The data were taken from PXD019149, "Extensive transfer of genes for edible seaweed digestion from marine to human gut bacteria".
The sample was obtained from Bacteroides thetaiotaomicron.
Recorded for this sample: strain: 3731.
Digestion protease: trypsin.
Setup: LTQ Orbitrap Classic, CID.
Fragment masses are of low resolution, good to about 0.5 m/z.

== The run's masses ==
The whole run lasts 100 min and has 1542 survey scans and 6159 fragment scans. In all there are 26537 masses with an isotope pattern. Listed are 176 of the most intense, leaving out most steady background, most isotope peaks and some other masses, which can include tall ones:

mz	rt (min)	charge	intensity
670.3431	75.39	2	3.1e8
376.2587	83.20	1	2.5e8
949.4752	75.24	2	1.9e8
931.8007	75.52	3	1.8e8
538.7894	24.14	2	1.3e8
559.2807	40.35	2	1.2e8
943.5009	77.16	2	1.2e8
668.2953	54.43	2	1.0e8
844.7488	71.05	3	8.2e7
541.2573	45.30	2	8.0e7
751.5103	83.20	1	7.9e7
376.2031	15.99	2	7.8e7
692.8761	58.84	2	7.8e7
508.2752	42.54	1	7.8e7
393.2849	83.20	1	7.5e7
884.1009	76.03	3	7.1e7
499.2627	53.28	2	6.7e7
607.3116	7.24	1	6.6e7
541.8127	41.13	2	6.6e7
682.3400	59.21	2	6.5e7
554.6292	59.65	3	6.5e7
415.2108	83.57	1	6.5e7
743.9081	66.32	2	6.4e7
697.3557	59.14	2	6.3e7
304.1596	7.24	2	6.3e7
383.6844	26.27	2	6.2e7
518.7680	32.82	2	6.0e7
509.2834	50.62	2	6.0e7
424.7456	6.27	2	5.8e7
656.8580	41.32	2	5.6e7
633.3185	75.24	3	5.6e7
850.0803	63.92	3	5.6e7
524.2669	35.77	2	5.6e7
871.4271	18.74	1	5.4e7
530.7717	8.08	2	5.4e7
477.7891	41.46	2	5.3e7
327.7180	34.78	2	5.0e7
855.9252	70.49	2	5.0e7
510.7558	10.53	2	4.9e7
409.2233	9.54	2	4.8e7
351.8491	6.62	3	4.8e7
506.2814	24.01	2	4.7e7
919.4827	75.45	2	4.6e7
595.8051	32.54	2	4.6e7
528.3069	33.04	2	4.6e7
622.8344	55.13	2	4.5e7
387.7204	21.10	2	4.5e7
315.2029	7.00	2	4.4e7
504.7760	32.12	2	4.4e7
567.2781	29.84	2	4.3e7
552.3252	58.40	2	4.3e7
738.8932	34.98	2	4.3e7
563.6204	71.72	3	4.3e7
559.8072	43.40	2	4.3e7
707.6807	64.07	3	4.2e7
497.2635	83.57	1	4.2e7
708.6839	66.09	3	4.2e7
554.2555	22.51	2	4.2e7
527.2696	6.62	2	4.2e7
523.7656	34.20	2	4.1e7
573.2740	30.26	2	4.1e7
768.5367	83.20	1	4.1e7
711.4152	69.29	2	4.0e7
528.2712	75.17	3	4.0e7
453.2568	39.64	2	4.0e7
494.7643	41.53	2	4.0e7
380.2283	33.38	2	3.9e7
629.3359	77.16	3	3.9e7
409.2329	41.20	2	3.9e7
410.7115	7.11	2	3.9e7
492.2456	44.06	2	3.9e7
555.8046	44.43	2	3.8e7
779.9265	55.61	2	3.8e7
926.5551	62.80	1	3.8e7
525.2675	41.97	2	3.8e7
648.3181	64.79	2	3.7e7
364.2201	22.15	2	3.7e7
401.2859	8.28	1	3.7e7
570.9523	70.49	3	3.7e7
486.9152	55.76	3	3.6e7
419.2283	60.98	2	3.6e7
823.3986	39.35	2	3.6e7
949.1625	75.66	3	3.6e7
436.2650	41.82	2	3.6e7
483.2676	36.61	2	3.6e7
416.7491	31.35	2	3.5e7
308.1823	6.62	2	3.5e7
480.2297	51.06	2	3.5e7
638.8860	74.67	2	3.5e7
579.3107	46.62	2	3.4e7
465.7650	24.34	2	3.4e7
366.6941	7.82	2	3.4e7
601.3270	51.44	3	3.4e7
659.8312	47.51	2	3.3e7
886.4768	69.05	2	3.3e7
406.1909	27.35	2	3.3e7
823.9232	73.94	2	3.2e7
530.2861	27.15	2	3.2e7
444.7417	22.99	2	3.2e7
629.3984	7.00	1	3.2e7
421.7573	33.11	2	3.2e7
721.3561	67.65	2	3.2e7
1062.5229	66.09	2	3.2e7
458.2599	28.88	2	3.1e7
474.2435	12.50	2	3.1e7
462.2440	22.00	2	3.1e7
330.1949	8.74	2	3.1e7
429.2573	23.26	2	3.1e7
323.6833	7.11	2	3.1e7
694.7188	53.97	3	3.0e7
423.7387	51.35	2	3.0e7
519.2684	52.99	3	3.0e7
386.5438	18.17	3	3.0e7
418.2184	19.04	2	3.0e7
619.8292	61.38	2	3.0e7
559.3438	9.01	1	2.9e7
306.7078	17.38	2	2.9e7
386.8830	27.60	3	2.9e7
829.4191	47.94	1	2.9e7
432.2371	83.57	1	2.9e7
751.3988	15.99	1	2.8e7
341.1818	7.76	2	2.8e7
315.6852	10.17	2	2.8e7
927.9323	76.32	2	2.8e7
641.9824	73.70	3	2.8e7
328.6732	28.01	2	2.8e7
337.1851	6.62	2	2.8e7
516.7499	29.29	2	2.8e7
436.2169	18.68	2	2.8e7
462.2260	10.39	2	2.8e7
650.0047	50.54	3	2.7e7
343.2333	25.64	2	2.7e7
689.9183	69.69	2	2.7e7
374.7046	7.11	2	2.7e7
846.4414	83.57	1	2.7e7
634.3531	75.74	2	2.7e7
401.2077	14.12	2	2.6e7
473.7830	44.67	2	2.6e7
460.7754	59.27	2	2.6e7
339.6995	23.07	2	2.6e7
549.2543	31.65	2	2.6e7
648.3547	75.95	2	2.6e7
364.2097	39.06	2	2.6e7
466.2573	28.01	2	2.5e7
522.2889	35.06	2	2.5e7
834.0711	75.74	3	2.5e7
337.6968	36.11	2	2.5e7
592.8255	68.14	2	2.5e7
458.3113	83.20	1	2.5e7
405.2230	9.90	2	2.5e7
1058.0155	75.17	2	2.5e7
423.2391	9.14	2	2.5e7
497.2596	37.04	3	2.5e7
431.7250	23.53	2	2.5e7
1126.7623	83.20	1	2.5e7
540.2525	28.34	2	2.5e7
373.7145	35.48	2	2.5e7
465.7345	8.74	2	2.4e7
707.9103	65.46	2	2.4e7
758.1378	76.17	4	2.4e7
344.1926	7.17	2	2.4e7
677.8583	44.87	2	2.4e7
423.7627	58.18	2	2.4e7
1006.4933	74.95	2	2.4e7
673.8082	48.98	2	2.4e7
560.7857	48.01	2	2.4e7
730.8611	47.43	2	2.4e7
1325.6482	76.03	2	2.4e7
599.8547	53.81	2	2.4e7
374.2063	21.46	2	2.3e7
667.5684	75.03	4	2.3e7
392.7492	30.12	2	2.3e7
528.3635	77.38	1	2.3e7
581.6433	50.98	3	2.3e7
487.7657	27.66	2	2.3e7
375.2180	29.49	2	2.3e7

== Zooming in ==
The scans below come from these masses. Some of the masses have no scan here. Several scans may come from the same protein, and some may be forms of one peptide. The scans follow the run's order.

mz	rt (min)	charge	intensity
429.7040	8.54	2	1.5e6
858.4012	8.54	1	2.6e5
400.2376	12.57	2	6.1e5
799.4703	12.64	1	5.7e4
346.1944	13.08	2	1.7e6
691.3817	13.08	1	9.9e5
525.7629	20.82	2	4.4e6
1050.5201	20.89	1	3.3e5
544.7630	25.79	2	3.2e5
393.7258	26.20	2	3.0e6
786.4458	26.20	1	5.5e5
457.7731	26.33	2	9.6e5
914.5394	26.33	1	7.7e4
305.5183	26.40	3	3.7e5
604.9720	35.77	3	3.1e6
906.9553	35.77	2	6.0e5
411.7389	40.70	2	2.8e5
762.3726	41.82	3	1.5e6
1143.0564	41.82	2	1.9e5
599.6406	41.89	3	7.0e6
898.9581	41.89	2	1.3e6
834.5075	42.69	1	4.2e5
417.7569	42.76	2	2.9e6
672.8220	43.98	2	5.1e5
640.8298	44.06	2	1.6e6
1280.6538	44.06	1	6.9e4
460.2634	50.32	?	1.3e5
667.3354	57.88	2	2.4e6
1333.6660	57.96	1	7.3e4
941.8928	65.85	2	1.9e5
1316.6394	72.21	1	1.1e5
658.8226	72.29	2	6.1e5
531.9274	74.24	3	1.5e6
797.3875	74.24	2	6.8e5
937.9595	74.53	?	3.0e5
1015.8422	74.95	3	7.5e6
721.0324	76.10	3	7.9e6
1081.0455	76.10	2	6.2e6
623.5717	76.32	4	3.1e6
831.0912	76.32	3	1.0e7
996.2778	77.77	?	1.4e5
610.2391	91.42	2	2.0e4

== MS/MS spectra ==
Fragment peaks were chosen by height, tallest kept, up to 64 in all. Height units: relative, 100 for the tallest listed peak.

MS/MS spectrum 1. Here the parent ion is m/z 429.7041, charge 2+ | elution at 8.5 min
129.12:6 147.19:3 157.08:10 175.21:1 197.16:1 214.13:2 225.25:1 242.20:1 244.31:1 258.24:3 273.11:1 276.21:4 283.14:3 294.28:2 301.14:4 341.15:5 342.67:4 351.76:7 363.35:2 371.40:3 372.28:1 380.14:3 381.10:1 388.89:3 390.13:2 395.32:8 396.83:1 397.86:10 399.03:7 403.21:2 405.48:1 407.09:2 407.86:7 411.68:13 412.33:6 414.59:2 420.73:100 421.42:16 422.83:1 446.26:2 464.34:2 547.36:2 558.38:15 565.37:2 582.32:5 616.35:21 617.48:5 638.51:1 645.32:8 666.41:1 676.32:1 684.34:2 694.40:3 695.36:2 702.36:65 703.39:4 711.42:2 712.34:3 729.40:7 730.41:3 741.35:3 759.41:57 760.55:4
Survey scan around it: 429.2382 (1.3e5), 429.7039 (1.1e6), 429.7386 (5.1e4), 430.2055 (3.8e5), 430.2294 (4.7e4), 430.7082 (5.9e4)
Ranking:
1. VGGSYTM(ox)K - 0.99
Fragment assignments:
147.19	y1
157.08	b2
214.13	b3
276.21	y2-H2O
283.14	b4-H2O
301.14	b4
351.76	y6^2+
395.32	y3
420.73	prec-H2O^2+
558.38	y4
645.32	y5
694.40	b7-H2O
695.36	b7-H2O 13C
702.36	y6
703.39	y6 13C
712.34	b7
741.35	y7-H2O
759.41	y7
760.55	y7 13C

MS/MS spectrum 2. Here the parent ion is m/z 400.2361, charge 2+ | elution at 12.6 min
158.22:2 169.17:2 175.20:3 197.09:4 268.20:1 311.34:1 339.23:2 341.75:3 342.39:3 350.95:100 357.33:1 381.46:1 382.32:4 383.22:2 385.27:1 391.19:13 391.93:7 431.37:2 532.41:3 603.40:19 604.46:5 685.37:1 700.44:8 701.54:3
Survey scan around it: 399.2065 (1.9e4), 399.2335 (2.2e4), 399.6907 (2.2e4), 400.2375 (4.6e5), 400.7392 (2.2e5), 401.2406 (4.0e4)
Ranking:
1. VPATINGK - 0.99
Fragment assignments:
169.17	a2
197.09	b2
268.20	b3
341.75	y7-H2O^2+
350.95	y7^2+
391.19	prec-H2O^2+
532.41	y5
603.40	y6
604.46	y6 13C
700.44	y7
701.54	y7 13C

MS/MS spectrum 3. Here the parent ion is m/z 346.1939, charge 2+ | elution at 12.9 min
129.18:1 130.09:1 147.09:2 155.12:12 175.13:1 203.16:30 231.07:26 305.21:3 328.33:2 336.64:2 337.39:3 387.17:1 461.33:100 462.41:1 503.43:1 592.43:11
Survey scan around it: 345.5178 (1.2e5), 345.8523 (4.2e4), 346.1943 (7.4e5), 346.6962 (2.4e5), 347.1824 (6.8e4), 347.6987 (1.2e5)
Ranking:
1. VMGVASK - 0.99
Fragment assignments:
147.09	y1
203.16	a2
231.07	b2
305.21	y3
337.39	prec-H2O^2+
461.33	y5
462.41	y5 13C
592.43	y6

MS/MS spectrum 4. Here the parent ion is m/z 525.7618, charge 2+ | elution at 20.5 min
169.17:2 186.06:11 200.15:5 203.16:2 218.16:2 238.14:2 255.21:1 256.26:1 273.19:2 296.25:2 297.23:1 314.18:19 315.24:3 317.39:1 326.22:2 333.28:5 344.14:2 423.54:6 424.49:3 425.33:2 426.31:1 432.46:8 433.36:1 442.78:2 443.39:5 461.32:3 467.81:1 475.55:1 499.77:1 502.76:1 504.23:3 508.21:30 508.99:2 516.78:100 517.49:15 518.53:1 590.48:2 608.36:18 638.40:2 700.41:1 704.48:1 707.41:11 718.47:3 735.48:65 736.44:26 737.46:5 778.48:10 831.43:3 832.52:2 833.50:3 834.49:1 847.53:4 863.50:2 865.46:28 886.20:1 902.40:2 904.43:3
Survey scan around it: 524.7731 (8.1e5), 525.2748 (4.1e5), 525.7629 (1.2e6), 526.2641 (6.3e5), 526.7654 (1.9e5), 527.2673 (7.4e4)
Ranking:
1. GQSAVFQGEK - 0.99
Fragment assignments:
169.17	b2-NH3
186.06	b2
273.19	b3
326.22	b4-H2O
333.28	y3
461.32	y4
516.78	prec-H2O^2+
608.36	y5
707.41	y6
718.47	b7
778.48	y7
847.53	y8-H2O
865.46	y8
904.43	b9

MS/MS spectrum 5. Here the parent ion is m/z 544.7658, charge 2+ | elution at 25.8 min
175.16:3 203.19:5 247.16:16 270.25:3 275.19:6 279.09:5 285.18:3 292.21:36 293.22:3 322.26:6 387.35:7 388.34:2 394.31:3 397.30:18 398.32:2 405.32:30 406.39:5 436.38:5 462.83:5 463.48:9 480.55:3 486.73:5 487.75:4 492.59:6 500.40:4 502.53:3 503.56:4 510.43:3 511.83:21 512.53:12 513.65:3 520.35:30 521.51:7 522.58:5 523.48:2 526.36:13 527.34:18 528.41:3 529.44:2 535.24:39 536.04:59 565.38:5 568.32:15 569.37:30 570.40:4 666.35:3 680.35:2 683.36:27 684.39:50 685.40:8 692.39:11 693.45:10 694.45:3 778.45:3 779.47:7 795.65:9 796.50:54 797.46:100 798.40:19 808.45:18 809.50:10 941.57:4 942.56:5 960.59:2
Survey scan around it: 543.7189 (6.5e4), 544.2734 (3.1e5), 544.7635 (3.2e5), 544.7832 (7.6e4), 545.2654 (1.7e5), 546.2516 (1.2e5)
Ranking: unidentified

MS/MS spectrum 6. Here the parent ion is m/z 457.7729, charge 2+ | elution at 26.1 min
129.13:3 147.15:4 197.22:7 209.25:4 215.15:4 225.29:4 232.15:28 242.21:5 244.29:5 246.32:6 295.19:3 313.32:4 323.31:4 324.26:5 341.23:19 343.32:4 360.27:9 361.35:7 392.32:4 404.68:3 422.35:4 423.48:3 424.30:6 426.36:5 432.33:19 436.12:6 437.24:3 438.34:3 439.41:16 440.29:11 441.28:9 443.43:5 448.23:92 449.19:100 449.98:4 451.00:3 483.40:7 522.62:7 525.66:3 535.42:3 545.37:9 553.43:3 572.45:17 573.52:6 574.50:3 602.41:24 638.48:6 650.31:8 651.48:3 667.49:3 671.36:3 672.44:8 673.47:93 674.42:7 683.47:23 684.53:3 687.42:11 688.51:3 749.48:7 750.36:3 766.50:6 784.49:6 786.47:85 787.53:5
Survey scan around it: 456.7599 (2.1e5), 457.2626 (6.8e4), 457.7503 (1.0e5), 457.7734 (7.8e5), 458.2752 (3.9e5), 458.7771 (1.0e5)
Ranking:
1. KLAGLAEGR - 0.99
Fragment assignments:
215.15	y2-NH3
225.29	b2-NH3
232.15	y2
242.21	b2
295.19	b3-H2O
313.32	b3
343.32	y3-H2O
432.33	y4
449.19	prec-H2O^2+
483.40	b5
545.37	y5
602.41	y6
673.47	y7
674.42	y7 13C
683.47	b7
684.53	b7 13C
786.47	y8
787.53	y8 13C

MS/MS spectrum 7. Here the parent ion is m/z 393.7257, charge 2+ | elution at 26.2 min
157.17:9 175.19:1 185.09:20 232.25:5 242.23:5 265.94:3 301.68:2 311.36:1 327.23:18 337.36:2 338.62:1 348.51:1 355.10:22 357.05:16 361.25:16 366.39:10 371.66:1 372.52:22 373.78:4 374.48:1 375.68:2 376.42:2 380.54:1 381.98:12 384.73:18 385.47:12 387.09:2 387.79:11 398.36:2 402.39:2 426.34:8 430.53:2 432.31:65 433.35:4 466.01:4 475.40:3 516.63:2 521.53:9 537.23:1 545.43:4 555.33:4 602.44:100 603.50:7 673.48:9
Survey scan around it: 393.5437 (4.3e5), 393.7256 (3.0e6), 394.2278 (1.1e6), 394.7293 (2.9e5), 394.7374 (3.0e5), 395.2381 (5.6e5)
Relative to scan 6, the neutral mass is about 128.09 Da lighter. Shared peaks include scan 6's y2, y4, y5, y6 and y7. Shifted by that mass: scan 6's b3 to 185.09 (b2 here), b7 to 555.33 (b6 here).
Ranking:
1. LAGLAEGR - 0.99
Fragment assignments:
157.17	a2 or y1-H2O
175.19	y1
185.09	b2
232.25	y2
242.23	b3
361.25	y3
384.73	prec-H2O^2+
426.34	b5
432.31	y4
433.35	y4 13C
545.43	y5
555.33	b6
602.44	y6
603.50	y6 13C
673.48	y7

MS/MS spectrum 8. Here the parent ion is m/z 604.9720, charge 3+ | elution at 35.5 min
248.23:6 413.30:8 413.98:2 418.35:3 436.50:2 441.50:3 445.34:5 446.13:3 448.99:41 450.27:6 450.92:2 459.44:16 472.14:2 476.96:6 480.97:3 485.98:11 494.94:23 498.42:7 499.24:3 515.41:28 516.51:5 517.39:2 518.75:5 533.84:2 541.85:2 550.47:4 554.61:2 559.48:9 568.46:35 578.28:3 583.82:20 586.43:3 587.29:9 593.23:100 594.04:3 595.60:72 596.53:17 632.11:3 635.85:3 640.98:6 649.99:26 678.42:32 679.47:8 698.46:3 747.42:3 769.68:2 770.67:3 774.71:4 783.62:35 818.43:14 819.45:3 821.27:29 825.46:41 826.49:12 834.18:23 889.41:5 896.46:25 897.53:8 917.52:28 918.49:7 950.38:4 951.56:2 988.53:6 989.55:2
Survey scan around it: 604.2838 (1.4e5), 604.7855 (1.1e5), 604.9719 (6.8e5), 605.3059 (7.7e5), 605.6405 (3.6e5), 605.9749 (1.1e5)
Ranking:
1. ATTDKTEAVAM(ox)YPGITK - 0.99
Fragment assignments:
248.23	y2
413.30	y7^2+
418.35	y4
448.99	y8^2+
459.44	b9^2+
485.98	b10-H2O^2+
494.94	b10^2+
515.41	y5
516.51	y5 13C
533.84	y10^2+
559.48	b11-H2O^2+
568.46	b11^2+
649.99	b12^2+
678.42	y6
679.47	y6 13C
698.46	b13^2+
747.42	b7
783.62	b15^2+
818.43	b8
819.45	b8 13C
821.27	y15^2+
825.46	y7
826.49	y7 13C
834.18	b16^2+
896.46	y8
897.53	y8 13C
917.52	b9
918.49	b9 13C
988.53	b10
989.55	b10 13C

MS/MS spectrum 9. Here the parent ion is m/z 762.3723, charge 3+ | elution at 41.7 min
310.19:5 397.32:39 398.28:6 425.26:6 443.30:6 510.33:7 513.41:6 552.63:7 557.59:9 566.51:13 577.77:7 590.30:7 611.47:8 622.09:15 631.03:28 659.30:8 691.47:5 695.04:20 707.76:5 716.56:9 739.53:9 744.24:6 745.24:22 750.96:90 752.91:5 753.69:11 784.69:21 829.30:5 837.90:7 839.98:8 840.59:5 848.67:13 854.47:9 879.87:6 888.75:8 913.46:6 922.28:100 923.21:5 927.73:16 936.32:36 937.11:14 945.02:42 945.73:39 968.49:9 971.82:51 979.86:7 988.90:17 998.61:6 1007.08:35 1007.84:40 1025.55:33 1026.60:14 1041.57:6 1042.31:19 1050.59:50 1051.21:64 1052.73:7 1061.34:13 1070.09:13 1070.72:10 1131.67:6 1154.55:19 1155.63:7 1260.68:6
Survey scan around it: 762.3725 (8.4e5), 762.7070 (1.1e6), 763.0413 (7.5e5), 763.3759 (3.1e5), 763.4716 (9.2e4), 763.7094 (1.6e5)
Ranking:
1. GQSAVFQGEKVEGNDQTISYK - 0.99
Fragment assignments:
310.19	y2
397.32	y3
398.28	y3 13C
425.26	b5-H2O
443.30	b5
510.33	y4
513.41	y9^2+
557.59	b11-H2O^2+
566.51	b11^2+
577.77	y10^2+
590.30	b6
611.47	y5
622.09	b12-H2O^2+
631.03	b12^2+
659.30	b13^2+
691.47	y12^2+
716.56	b14^2+
739.53	y6
784.69	y14^2+
837.90	b16^2+
848.67	y15^2+
854.47	y7
888.75	b17^2+
922.28	y16^2+
945.02	b18^2+
968.49	y8
971.82	y17^2+
988.90	b19^2+
1007.08	y18^2+
1025.55	y9
1026.60	y9 13C
1041.57	y19-H2O^2+
1050.59	y19^2+
1061.34	b20-H2O^2+
1070.09	b20^2+
1131.67	b11
1154.55	y10
1155.63	y10 13C
1260.68	b12

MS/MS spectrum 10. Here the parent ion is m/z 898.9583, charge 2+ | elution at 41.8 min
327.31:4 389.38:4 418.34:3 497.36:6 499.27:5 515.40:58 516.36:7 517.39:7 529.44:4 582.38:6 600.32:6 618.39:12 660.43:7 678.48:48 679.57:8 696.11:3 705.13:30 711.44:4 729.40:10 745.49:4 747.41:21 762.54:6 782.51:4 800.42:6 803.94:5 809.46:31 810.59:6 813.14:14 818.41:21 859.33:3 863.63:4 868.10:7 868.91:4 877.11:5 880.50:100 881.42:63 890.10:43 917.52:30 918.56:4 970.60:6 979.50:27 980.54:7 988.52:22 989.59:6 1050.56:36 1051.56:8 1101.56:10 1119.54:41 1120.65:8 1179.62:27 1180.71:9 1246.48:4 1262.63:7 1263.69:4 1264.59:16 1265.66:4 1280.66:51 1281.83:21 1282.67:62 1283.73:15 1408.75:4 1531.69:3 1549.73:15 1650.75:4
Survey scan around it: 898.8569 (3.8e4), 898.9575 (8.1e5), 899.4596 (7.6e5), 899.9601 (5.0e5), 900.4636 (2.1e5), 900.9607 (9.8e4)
Compared with scan 8, the neutral mass is about 15.99 Da lighter. Recurring here: that scan's b7, b8, b9, b10, y4, y5 and y6. Moved by the same mass, divided by the ion's charge: scan 8's y7 to 809.46, y8 to 880.50, y15^2+ to 813.14.
Ranking:
1. ATTDKTEAVAMYPGITK - 0.99
Fragment assignments:
418.34	y4
497.36	y5-H2O
499.27	b5-H2O
515.40	y5
516.36	y5 13C
517.39	b5
600.32	b6-H2O
618.39	b6
660.43	y6-H2O
678.48	y6
679.57	y6 13C
705.13	y13^2+
729.40	b7-H2O
747.41	b7
762.54	y14^2+
800.42	b8-H2O
803.94	y15-H2O^2+
809.46	y7
810.59	y7 13C
813.14	y15^2+
818.41	b8
880.50	y8
881.42	y8 13C
890.10	prec-H2O^2+
917.52	b9
918.56	b9 13C
970.60	b10-H2O
979.50	y9
980.54	y9 13C
988.52	b10
989.59	b10 13C
1050.56	y10
1051.56	y10 13C
1101.56	b11-H2O
1119.54	b11
1120.65	b11 13C
1179.62	y11
1180.71	y11 13C
1262.63	y12-H2O
1264.59	b12-H2O
1280.66	y12
1281.83	y12 13C
1282.67	b12
1283.73	b12 13C
1531.69	b15-H2O
1549.73	b15
1650.75	b16

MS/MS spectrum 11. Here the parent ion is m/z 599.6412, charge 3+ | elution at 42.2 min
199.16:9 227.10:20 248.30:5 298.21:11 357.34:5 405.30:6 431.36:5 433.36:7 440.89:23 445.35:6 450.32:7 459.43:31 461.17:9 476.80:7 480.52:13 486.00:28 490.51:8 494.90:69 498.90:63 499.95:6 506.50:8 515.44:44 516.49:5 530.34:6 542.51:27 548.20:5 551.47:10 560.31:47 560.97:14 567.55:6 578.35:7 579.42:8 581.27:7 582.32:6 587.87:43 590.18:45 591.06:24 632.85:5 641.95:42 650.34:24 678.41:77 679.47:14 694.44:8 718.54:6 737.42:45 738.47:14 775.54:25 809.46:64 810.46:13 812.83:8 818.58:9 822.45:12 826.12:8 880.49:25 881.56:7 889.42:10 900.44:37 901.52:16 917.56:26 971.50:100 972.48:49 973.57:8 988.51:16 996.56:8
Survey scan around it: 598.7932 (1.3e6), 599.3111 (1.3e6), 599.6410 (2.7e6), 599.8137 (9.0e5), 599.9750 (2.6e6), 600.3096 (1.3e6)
Same neutral mass as scan 10, at another charge and at about the same time. Shared peaks include that scan's b9, b10, y5, y6, y7, y8 and y15^2+.
Ranking:
1. ATTDKTEAVAMYPGITK - 0.99
Fragment assignments:
248.30	y2
405.30	y7^2+
440.89	y8^2+
450.32	b9-H2O^2+
459.43	b9^2+
486.00	b10-H2O^2+
490.51	y9^2+
494.90	b10^2+
515.44	y5
516.49	y5 13C
542.51	y15^3+
551.47	b11-H2O^2+
560.31	b11^2+
590.18	y11^2+
641.95	b12^2+
678.41	y6
679.47	y6 13C
775.54	b15^2+
809.46	y7
810.46	y7 13C
812.83	y15^2+
826.12	b16^2+
880.49	y8
881.56	y8 13C
917.56	b9
988.51	b10

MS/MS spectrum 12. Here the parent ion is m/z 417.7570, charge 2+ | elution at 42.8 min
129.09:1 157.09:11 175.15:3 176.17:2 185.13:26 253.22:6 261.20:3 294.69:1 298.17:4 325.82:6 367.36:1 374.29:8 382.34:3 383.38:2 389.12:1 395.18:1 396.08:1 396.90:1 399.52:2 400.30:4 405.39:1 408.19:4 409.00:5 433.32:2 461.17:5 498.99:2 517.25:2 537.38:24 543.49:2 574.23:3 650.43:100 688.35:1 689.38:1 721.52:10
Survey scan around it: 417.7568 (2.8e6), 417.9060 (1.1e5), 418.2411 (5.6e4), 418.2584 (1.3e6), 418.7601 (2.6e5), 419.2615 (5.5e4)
Ranking:
1. LALYINK - 0.99
Fragment assignments:
157.09	a2
185.13	b2
261.20	y2
298.17	b3
325.82	y5^2+
374.29	y3
409.00	prec-H2O^2+
433.32	a4
461.17	b4
537.38	y4
650.43	y5
721.52	y6

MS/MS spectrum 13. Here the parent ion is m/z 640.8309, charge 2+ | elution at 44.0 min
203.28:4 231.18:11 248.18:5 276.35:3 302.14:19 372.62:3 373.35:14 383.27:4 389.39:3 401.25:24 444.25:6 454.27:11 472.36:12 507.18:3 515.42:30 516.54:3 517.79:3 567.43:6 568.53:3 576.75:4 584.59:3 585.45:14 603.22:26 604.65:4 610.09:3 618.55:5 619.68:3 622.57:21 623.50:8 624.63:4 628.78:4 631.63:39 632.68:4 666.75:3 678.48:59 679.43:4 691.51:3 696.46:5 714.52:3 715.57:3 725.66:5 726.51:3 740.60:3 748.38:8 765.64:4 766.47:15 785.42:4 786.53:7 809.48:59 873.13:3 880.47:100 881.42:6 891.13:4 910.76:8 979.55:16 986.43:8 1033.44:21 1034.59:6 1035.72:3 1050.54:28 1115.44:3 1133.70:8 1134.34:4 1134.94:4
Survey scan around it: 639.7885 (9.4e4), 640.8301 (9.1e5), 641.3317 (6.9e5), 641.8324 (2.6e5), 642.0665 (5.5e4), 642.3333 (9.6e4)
Relative to scan 11, this peptide measures about 516.25 Da lighter. Shared peaks include scan 11's y2, y5, y6, y7 and y8. Moved by the same mass: that scan's b9 to 401.25 (b4 here), b10 to 472.36 (b5 here).
Ranking:
1. TEAVAMYPGITK - 0.99
Fragment assignments:
203.28	a2
231.18	b2
248.18	y2
302.14	b3
373.35	a4
383.27	b4-H2O
401.25	b4
444.25	a5
454.27	b5-H2O
472.36	b5
515.42	y5
516.54	y5 13C
585.45	b6-H2O
603.22	b6
631.63	prec-H2O^2+
678.48	y6
679.43	y6 13C
748.38	b7-H2O
766.47	b7
809.48	y7
880.47	y8
881.42	y8 13C
979.55	y9
1033.44	b10
1034.59	b10 13C
1050.54	y10

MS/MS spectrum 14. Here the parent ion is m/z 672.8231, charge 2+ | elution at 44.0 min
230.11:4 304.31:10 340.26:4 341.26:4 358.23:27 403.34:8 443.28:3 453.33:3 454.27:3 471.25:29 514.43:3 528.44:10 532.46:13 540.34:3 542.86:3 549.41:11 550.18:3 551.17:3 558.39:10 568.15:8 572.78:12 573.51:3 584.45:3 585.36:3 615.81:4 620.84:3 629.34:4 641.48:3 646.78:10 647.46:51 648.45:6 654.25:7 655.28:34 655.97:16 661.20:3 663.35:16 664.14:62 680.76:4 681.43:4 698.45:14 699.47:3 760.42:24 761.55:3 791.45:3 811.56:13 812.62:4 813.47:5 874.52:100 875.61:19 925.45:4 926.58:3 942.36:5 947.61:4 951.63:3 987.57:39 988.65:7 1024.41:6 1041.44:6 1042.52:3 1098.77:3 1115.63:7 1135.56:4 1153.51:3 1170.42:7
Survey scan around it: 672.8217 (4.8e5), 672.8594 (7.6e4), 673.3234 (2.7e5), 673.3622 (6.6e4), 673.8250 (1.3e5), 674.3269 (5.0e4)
Ranking:
1. NDQINLDEVER - 0.99
Fragment assignments:
230.11	b2
304.31	y2
340.26	b3-H2O
358.23	b3
403.34	y3
443.28	a4
453.33	b4-H2O
471.25	b4
514.43	y4-H2O
532.46	y4
549.41	y9-H2O^2+
558.39	y9^2+
585.36	b5
629.34	y5-H2O
647.46	y5
648.45	y5 13C
664.14	prec-H2O^2+
681.43	b6-NH3
698.45	b6
699.47	b6 13C
760.42	y6
761.55	y6 13C
813.47	b7
874.52	y7
875.61	y7 13C
925.45	b8-NH3
942.36	b8
987.57	y8
988.65	y8 13C
1041.44	b9
1042.52	b9 13C
1115.63	y9
1153.51	b10-NH3

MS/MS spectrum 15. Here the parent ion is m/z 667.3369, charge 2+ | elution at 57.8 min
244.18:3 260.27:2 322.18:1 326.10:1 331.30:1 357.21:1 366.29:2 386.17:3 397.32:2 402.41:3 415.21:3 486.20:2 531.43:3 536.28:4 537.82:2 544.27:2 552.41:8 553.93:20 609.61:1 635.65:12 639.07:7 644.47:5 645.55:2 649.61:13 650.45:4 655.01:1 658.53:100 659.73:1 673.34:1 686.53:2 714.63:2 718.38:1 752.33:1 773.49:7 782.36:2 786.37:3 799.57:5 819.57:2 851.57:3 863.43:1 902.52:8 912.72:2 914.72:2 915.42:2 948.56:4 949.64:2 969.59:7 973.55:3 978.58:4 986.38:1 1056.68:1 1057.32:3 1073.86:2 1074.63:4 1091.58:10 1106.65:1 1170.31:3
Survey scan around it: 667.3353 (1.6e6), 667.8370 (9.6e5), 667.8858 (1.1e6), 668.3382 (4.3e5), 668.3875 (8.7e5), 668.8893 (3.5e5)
Ranking:
1. QMTAEELEAALK - 0.99
Fragment assignments:
331.30	y3
402.41	y4
415.21	b4-NH3
531.43	y5
537.82	y10^2+
544.27	b5-NH3
644.47	y6
645.55	y6 13C
658.53	prec-H2O^2+
773.49	y7
786.37	b7-NH3
902.52	y8
973.55	y9

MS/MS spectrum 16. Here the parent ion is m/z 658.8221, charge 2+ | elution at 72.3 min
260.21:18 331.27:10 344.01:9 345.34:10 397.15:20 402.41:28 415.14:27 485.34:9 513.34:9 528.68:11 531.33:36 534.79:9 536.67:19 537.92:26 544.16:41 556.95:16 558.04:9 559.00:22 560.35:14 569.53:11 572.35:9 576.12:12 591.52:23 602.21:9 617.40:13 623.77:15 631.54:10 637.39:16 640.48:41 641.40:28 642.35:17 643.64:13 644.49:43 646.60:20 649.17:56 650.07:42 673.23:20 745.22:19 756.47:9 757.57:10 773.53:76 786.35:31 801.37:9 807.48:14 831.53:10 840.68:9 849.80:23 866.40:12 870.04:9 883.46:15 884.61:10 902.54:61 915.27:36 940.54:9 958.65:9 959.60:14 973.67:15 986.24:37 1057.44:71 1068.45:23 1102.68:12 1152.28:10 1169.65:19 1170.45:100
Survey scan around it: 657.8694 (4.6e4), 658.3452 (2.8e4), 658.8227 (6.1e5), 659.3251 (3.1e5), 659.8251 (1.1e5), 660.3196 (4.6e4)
Compared with scan 15, the neutral mass is about 17.03 Da lighter. The peaks in common include scan 15's y3, y4, y5, y6, y7, y8, y9 and y10^2+.
Ranking:
1. (pyro)-QMTAEELEAALK - 0.99
Fragment assignments:
260.21	y2
331.27	y3
344.01	b3
397.15	b4-H2O
402.41	y4
415.14	b4
513.34	y5-H2O
531.33	y5
537.92	y10^2+
544.16	b5
644.49	y6
673.23	b6
773.53	y7
786.35	b7
902.54	y8
915.27	b8
973.67	y9
986.24	b9
1057.44	b10
1170.45	b11

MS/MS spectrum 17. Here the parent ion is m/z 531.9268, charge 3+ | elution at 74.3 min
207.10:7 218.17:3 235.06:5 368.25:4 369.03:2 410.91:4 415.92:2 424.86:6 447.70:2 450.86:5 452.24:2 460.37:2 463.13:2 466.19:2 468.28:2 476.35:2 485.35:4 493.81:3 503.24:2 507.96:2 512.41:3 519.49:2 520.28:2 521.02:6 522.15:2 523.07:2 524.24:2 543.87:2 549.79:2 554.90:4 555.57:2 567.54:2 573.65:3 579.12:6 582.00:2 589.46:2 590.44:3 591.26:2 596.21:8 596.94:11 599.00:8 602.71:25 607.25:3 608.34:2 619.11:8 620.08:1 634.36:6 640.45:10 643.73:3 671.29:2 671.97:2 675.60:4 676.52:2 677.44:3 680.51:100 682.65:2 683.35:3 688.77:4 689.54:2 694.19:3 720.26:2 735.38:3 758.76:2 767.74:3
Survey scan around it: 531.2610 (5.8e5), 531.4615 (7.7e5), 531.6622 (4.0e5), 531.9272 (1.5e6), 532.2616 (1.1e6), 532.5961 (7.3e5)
Ranking:
1. SFYNLEHLWADAK - 0.98
Fragment assignments:
207.10	a2
218.17	y2
235.06	b2
485.35	y8^2+
599.00	y10^2+
607.25	b5-H2O
680.51	y11^2+

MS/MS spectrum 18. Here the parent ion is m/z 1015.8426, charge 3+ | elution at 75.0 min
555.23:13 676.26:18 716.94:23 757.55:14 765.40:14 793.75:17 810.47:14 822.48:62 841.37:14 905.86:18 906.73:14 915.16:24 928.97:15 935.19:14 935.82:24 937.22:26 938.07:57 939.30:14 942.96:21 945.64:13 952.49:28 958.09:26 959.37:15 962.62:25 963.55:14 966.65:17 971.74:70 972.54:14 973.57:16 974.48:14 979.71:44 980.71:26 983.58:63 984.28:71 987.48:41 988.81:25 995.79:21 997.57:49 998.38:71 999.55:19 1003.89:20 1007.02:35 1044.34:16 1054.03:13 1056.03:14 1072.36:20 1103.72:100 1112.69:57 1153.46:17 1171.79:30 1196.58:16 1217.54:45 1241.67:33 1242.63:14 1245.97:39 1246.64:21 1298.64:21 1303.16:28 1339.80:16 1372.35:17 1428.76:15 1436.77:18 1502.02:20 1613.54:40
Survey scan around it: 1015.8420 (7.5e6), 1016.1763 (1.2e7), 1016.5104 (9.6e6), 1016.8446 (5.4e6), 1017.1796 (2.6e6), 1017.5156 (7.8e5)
Ranking:
1. VADGVISTSELVNNTLGSANPALGEDAFQR - 0.90
Fragment assignments:
555.23	b6
716.94	y14^2+
765.40	y6
822.48	y7
915.16	b19^2+
938.07	y18^2+
959.37	b10
987.48	y19^2+
1044.34	y20^2+
1056.03	b22^2+
1103.72	y10
1112.69	b23^2+
1171.79	b12
1217.54	y11
1245.97	y24^2+
1298.64	b27^2+

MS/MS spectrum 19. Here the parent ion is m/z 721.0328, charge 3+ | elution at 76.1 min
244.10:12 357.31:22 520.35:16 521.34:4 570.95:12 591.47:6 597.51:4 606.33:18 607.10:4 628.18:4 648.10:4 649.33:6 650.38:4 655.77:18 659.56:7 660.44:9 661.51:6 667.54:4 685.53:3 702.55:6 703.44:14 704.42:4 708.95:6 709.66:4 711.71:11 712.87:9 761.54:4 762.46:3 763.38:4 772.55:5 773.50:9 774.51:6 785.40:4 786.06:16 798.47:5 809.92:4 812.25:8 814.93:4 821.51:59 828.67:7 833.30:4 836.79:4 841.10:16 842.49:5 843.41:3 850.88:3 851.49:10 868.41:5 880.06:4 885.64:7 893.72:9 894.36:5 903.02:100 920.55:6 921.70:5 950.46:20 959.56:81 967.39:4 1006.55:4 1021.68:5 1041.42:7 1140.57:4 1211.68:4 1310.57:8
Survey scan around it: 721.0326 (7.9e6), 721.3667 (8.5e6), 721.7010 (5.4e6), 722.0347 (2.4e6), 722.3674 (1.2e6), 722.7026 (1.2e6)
Ranking:
1. QDLADGELAQVAVMEAYLPK - 0.99
Fragment assignments:
244.10	y2 or b2
357.31	y3 or b3
520.35	y4
570.95	b11^2+
591.47	y5
606.33	b12^2+
655.77	b13^2+
660.44	y12^2+
703.44	y6-NH3
704.42	y6-NH3 13C
786.06	b15^2+
809.92	y15^2+
821.51	b16^2+
842.49	b8
851.49	y7
903.02	y17^2+ or b17^2+
950.46	y8
959.56	y18^2+ or b18^2+
1021.68	y9
1041.42	b10
1140.57	b11
1211.68	b12
1310.57	b13

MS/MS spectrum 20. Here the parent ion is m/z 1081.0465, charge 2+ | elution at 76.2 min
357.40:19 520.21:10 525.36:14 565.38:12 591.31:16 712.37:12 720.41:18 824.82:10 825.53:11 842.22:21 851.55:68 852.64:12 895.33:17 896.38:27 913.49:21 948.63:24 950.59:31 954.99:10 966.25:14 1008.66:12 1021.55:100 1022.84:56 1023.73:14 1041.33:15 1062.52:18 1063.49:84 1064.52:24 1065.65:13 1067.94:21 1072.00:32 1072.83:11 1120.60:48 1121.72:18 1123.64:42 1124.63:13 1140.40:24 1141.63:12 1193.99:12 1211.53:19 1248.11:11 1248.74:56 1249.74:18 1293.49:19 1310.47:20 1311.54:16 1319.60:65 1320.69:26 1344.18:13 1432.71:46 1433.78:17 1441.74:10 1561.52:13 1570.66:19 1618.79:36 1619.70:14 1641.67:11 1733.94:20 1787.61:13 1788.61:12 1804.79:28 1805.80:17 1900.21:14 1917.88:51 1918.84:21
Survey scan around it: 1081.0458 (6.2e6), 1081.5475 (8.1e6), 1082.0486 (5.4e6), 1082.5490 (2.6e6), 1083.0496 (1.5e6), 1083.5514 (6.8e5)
The same neutral mass as scan 19, in a different charge state and at about the same time. Recurring here: scan 19's b11, b12, b13, y4, y5, y7, y8 and y9.
Ranking:
1. QDLADGELAQVAVMEAYLPK - 0.99
Fragment assignments:
357.40	y3
520.21	y4
525.36	b5-H2O
591.31	y5
712.37	b7-NH3
720.41	y6
842.22	b8
851.55	y7
852.64	y7 13C
895.33	b9-H2O
896.38	b9-NH3
913.49	b9
950.59	y8
1021.55	y9
1041.33	b10
1072.00	prec-H2O^2+
1120.60	y10
1121.72	y10 13C
1140.40	b11
1211.53	b12
1248.74	y11
1249.74	y11 13C
1293.49	b13-NH3
1310.47	b13
1311.54	b13 13C
1319.60	y12
1320.69	y12 13C
1432.71	y13
1433.78	y13 13C
1441.74	b14
1570.66	b15
1618.79	y15
1619.70	y15 13C
1641.67	b16
1733.94	y16
1804.79	y17 or b17
1917.88	y18 or b18

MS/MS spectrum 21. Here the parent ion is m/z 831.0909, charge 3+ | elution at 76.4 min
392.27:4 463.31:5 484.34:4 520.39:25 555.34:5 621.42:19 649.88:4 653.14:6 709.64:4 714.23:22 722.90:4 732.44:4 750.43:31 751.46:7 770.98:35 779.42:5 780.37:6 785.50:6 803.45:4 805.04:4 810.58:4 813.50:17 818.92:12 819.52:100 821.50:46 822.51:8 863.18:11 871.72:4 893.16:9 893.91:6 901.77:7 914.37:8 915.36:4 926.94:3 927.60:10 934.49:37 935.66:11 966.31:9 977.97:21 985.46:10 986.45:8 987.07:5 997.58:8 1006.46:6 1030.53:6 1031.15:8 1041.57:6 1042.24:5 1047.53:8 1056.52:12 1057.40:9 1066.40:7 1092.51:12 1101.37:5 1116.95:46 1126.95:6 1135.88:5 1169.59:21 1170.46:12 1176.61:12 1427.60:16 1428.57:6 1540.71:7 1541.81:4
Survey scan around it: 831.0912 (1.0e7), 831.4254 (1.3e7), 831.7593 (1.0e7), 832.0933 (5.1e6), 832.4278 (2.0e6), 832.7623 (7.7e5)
Ranking:
1. QMTAEELEAALKEIIAETGATSGK - 0.99
Fragment assignments:
392.27	y4
463.31	y5
520.39	y6
621.42	y7
653.14	y13^2+
709.64	y14^2+
714.23	b13-H2O^2+ or b13-NH3^2+
722.90	b13^2+
732.44	y8-H2O
750.43	y8
751.46	y8 13C
779.42	b14^2+
785.50	b7-H2O
821.50	y9
822.51	y9 13C
871.72	b16^2+
901.77	y18^2+
914.37	b8-H2O
934.49	y10
935.66	y10 13C
966.31	y19^2+
977.97	b18-H2O^2+ or b18-NH3^2+
985.46	b9-H2O
1041.57	b20-H2O^2+
1047.53	y11
1056.52	b10-H2O
1057.40	b10-H2O 13C
1066.40	y21^2+
1101.37	b21^2+
1116.95	y22^2+
1169.59	b11-H2O
1170.46	b11-H2O 13C
1176.61	y12

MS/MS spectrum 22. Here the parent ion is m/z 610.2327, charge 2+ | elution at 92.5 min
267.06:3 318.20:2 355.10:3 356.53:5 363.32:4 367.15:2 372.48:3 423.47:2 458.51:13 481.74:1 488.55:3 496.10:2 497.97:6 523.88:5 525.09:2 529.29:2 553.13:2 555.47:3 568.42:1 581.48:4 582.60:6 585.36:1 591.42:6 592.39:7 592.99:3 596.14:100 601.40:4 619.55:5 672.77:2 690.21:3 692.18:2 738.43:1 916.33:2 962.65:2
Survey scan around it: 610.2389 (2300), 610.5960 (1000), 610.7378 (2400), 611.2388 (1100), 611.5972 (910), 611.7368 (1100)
Ranking: no peptide assigned

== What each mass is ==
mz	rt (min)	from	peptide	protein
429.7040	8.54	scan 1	VGGSYTM(ox)K	Tetratricopeptide repeat (A0A0P0EPF9)
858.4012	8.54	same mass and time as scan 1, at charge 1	VGGSYTM(ox)K	Tetratricopeptide repeat (A0A0P0EPF9)
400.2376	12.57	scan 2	VPATINGK	Tetratricopeptide repeat (A0A0P0EPF9)
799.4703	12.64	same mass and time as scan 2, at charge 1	VPATINGK	Tetratricopeptide repeat (A0A0P0EPF9)
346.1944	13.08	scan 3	VMGVASK	GatB/YqeY domain-containing protein (A0A7J5JL59)
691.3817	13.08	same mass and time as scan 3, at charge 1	VMGVASK	GatB/YqeY domain-containing protein (A0A7J5JL59)
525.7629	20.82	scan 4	GQSAVFQGEK	Tetratricopeptide repeat (A0A0P0EPF9)
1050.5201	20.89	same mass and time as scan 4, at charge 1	GQSAVFQGEK	Tetratricopeptide repeat (A0A0P0EPF9)
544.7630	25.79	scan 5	unassigned	-
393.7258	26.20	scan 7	LAGLAEGR	GatB/YqeY domain-containing protein (A0A7J5JL59)
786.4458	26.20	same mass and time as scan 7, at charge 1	LAGLAEGR	GatB/YqeY domain-containing protein (A0A7J5JL59)
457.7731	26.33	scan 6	KLAGLAEGR	GatB/YqeY domain-containing protein (A0A7J5JL59)
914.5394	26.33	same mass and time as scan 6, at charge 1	KLAGLAEGR	GatB/YqeY domain-containing protein (A0A7J5JL59)
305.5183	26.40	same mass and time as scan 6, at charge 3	KLAGLAEGR	GatB/YqeY domain-containing protein (A0A7J5JL59)
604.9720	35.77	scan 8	ATTDKTEAVAM(ox)YPGITK	rpsT
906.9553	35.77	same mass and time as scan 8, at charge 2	ATTDKTEAVAM(ox)YPGITK	rpsT
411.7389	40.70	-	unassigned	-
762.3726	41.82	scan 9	GQSAVFQGEKVEGNDQTISYK	Tetratricopeptide repeat (A0A0P0EPF9)
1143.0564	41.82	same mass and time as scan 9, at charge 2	GQSAVFQGEKVEGNDQTISYK	Tetratricopeptide repeat (A0A0P0EPF9)
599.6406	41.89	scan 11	ATTDKTEAVAMYPGITK	rpsT
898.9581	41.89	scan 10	ATTDKTEAVAMYPGITK	rpsT
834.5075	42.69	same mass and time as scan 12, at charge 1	LALYINK	rpsT
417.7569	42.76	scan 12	LALYINK	rpsT
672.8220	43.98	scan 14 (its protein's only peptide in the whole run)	NDQINLDEVER	trpG (rests on one peptide)
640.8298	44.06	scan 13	TEAVAMYPGITK	rpsT
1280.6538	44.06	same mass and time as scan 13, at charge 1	TEAVAMYPGITK	rpsT
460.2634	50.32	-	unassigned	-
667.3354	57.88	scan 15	QMTAEELEAALK	GatB/YqeY domain-containing protein (A0A7J5JL59)
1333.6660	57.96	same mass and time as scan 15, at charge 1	QMTAEELEAALK	GatB/YqeY domain-containing protein (A0A7J5JL59)
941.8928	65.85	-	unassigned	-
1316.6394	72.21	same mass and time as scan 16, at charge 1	(pyro)-QMTAEELEAALK	GatB/YqeY domain-containing protein (A0A7J5JL59)
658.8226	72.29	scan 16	(pyro)-QMTAEELEAALK	GatB/YqeY domain-containing protein (A0A7J5JL59)
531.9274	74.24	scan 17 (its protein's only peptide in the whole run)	SFYNLEHLWADAK	ybeB (rests on one peptide)
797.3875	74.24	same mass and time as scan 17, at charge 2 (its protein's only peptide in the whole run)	SFYNLEHLWADAK	ybeB (rests on one peptide)
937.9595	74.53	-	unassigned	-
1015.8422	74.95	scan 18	VADGVISTSELVNNTLGSANPALGEDAFQR	Tetratricopeptide repeat (A0A0P0EPF9)
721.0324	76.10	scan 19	QDLADGELAQVAVMEAYLPK	GatB/YqeY domain-containing protein (A0A7J5JL59)
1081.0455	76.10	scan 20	QDLADGELAQVAVMEAYLPK	GatB/YqeY domain-containing protein (A0A7J5JL59)
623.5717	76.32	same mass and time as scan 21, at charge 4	QMTAEELEAALKEIIAETGATSGK	GatB/YqeY domain-containing protein (A0A7J5JL59)
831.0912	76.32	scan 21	QMTAEELEAALKEIIAETGATSGK	GatB/YqeY domain-containing protein (A0A7J5JL59)
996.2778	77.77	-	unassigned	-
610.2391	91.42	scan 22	unassigned	-

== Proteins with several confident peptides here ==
- Scans 1, 2, 4, 9 and 18: 5 peptides of Tetratricopeptide repeat (ERS852511_04496, A0A0P0EPF9). These scans cover residues 46-53, 80-108 and 142-171 of its 563 residues.
- Scans 3, 6, 7, 15, 16, 19, 20 and 21: 6 peptides of GatB/YqeY domain-containing protein (GAN75_21220, A0A7J5JL59). These scans cover residues 75-118 and 123-138 of its 149 residues.
- Scans 8, 10, 11, 12 and 13: 3 peptides of Small ribosomal subunit protein bS20 (rpsT, A0A139KS87). These scans cover residues 37-53 and 76-82 of its 84 residues.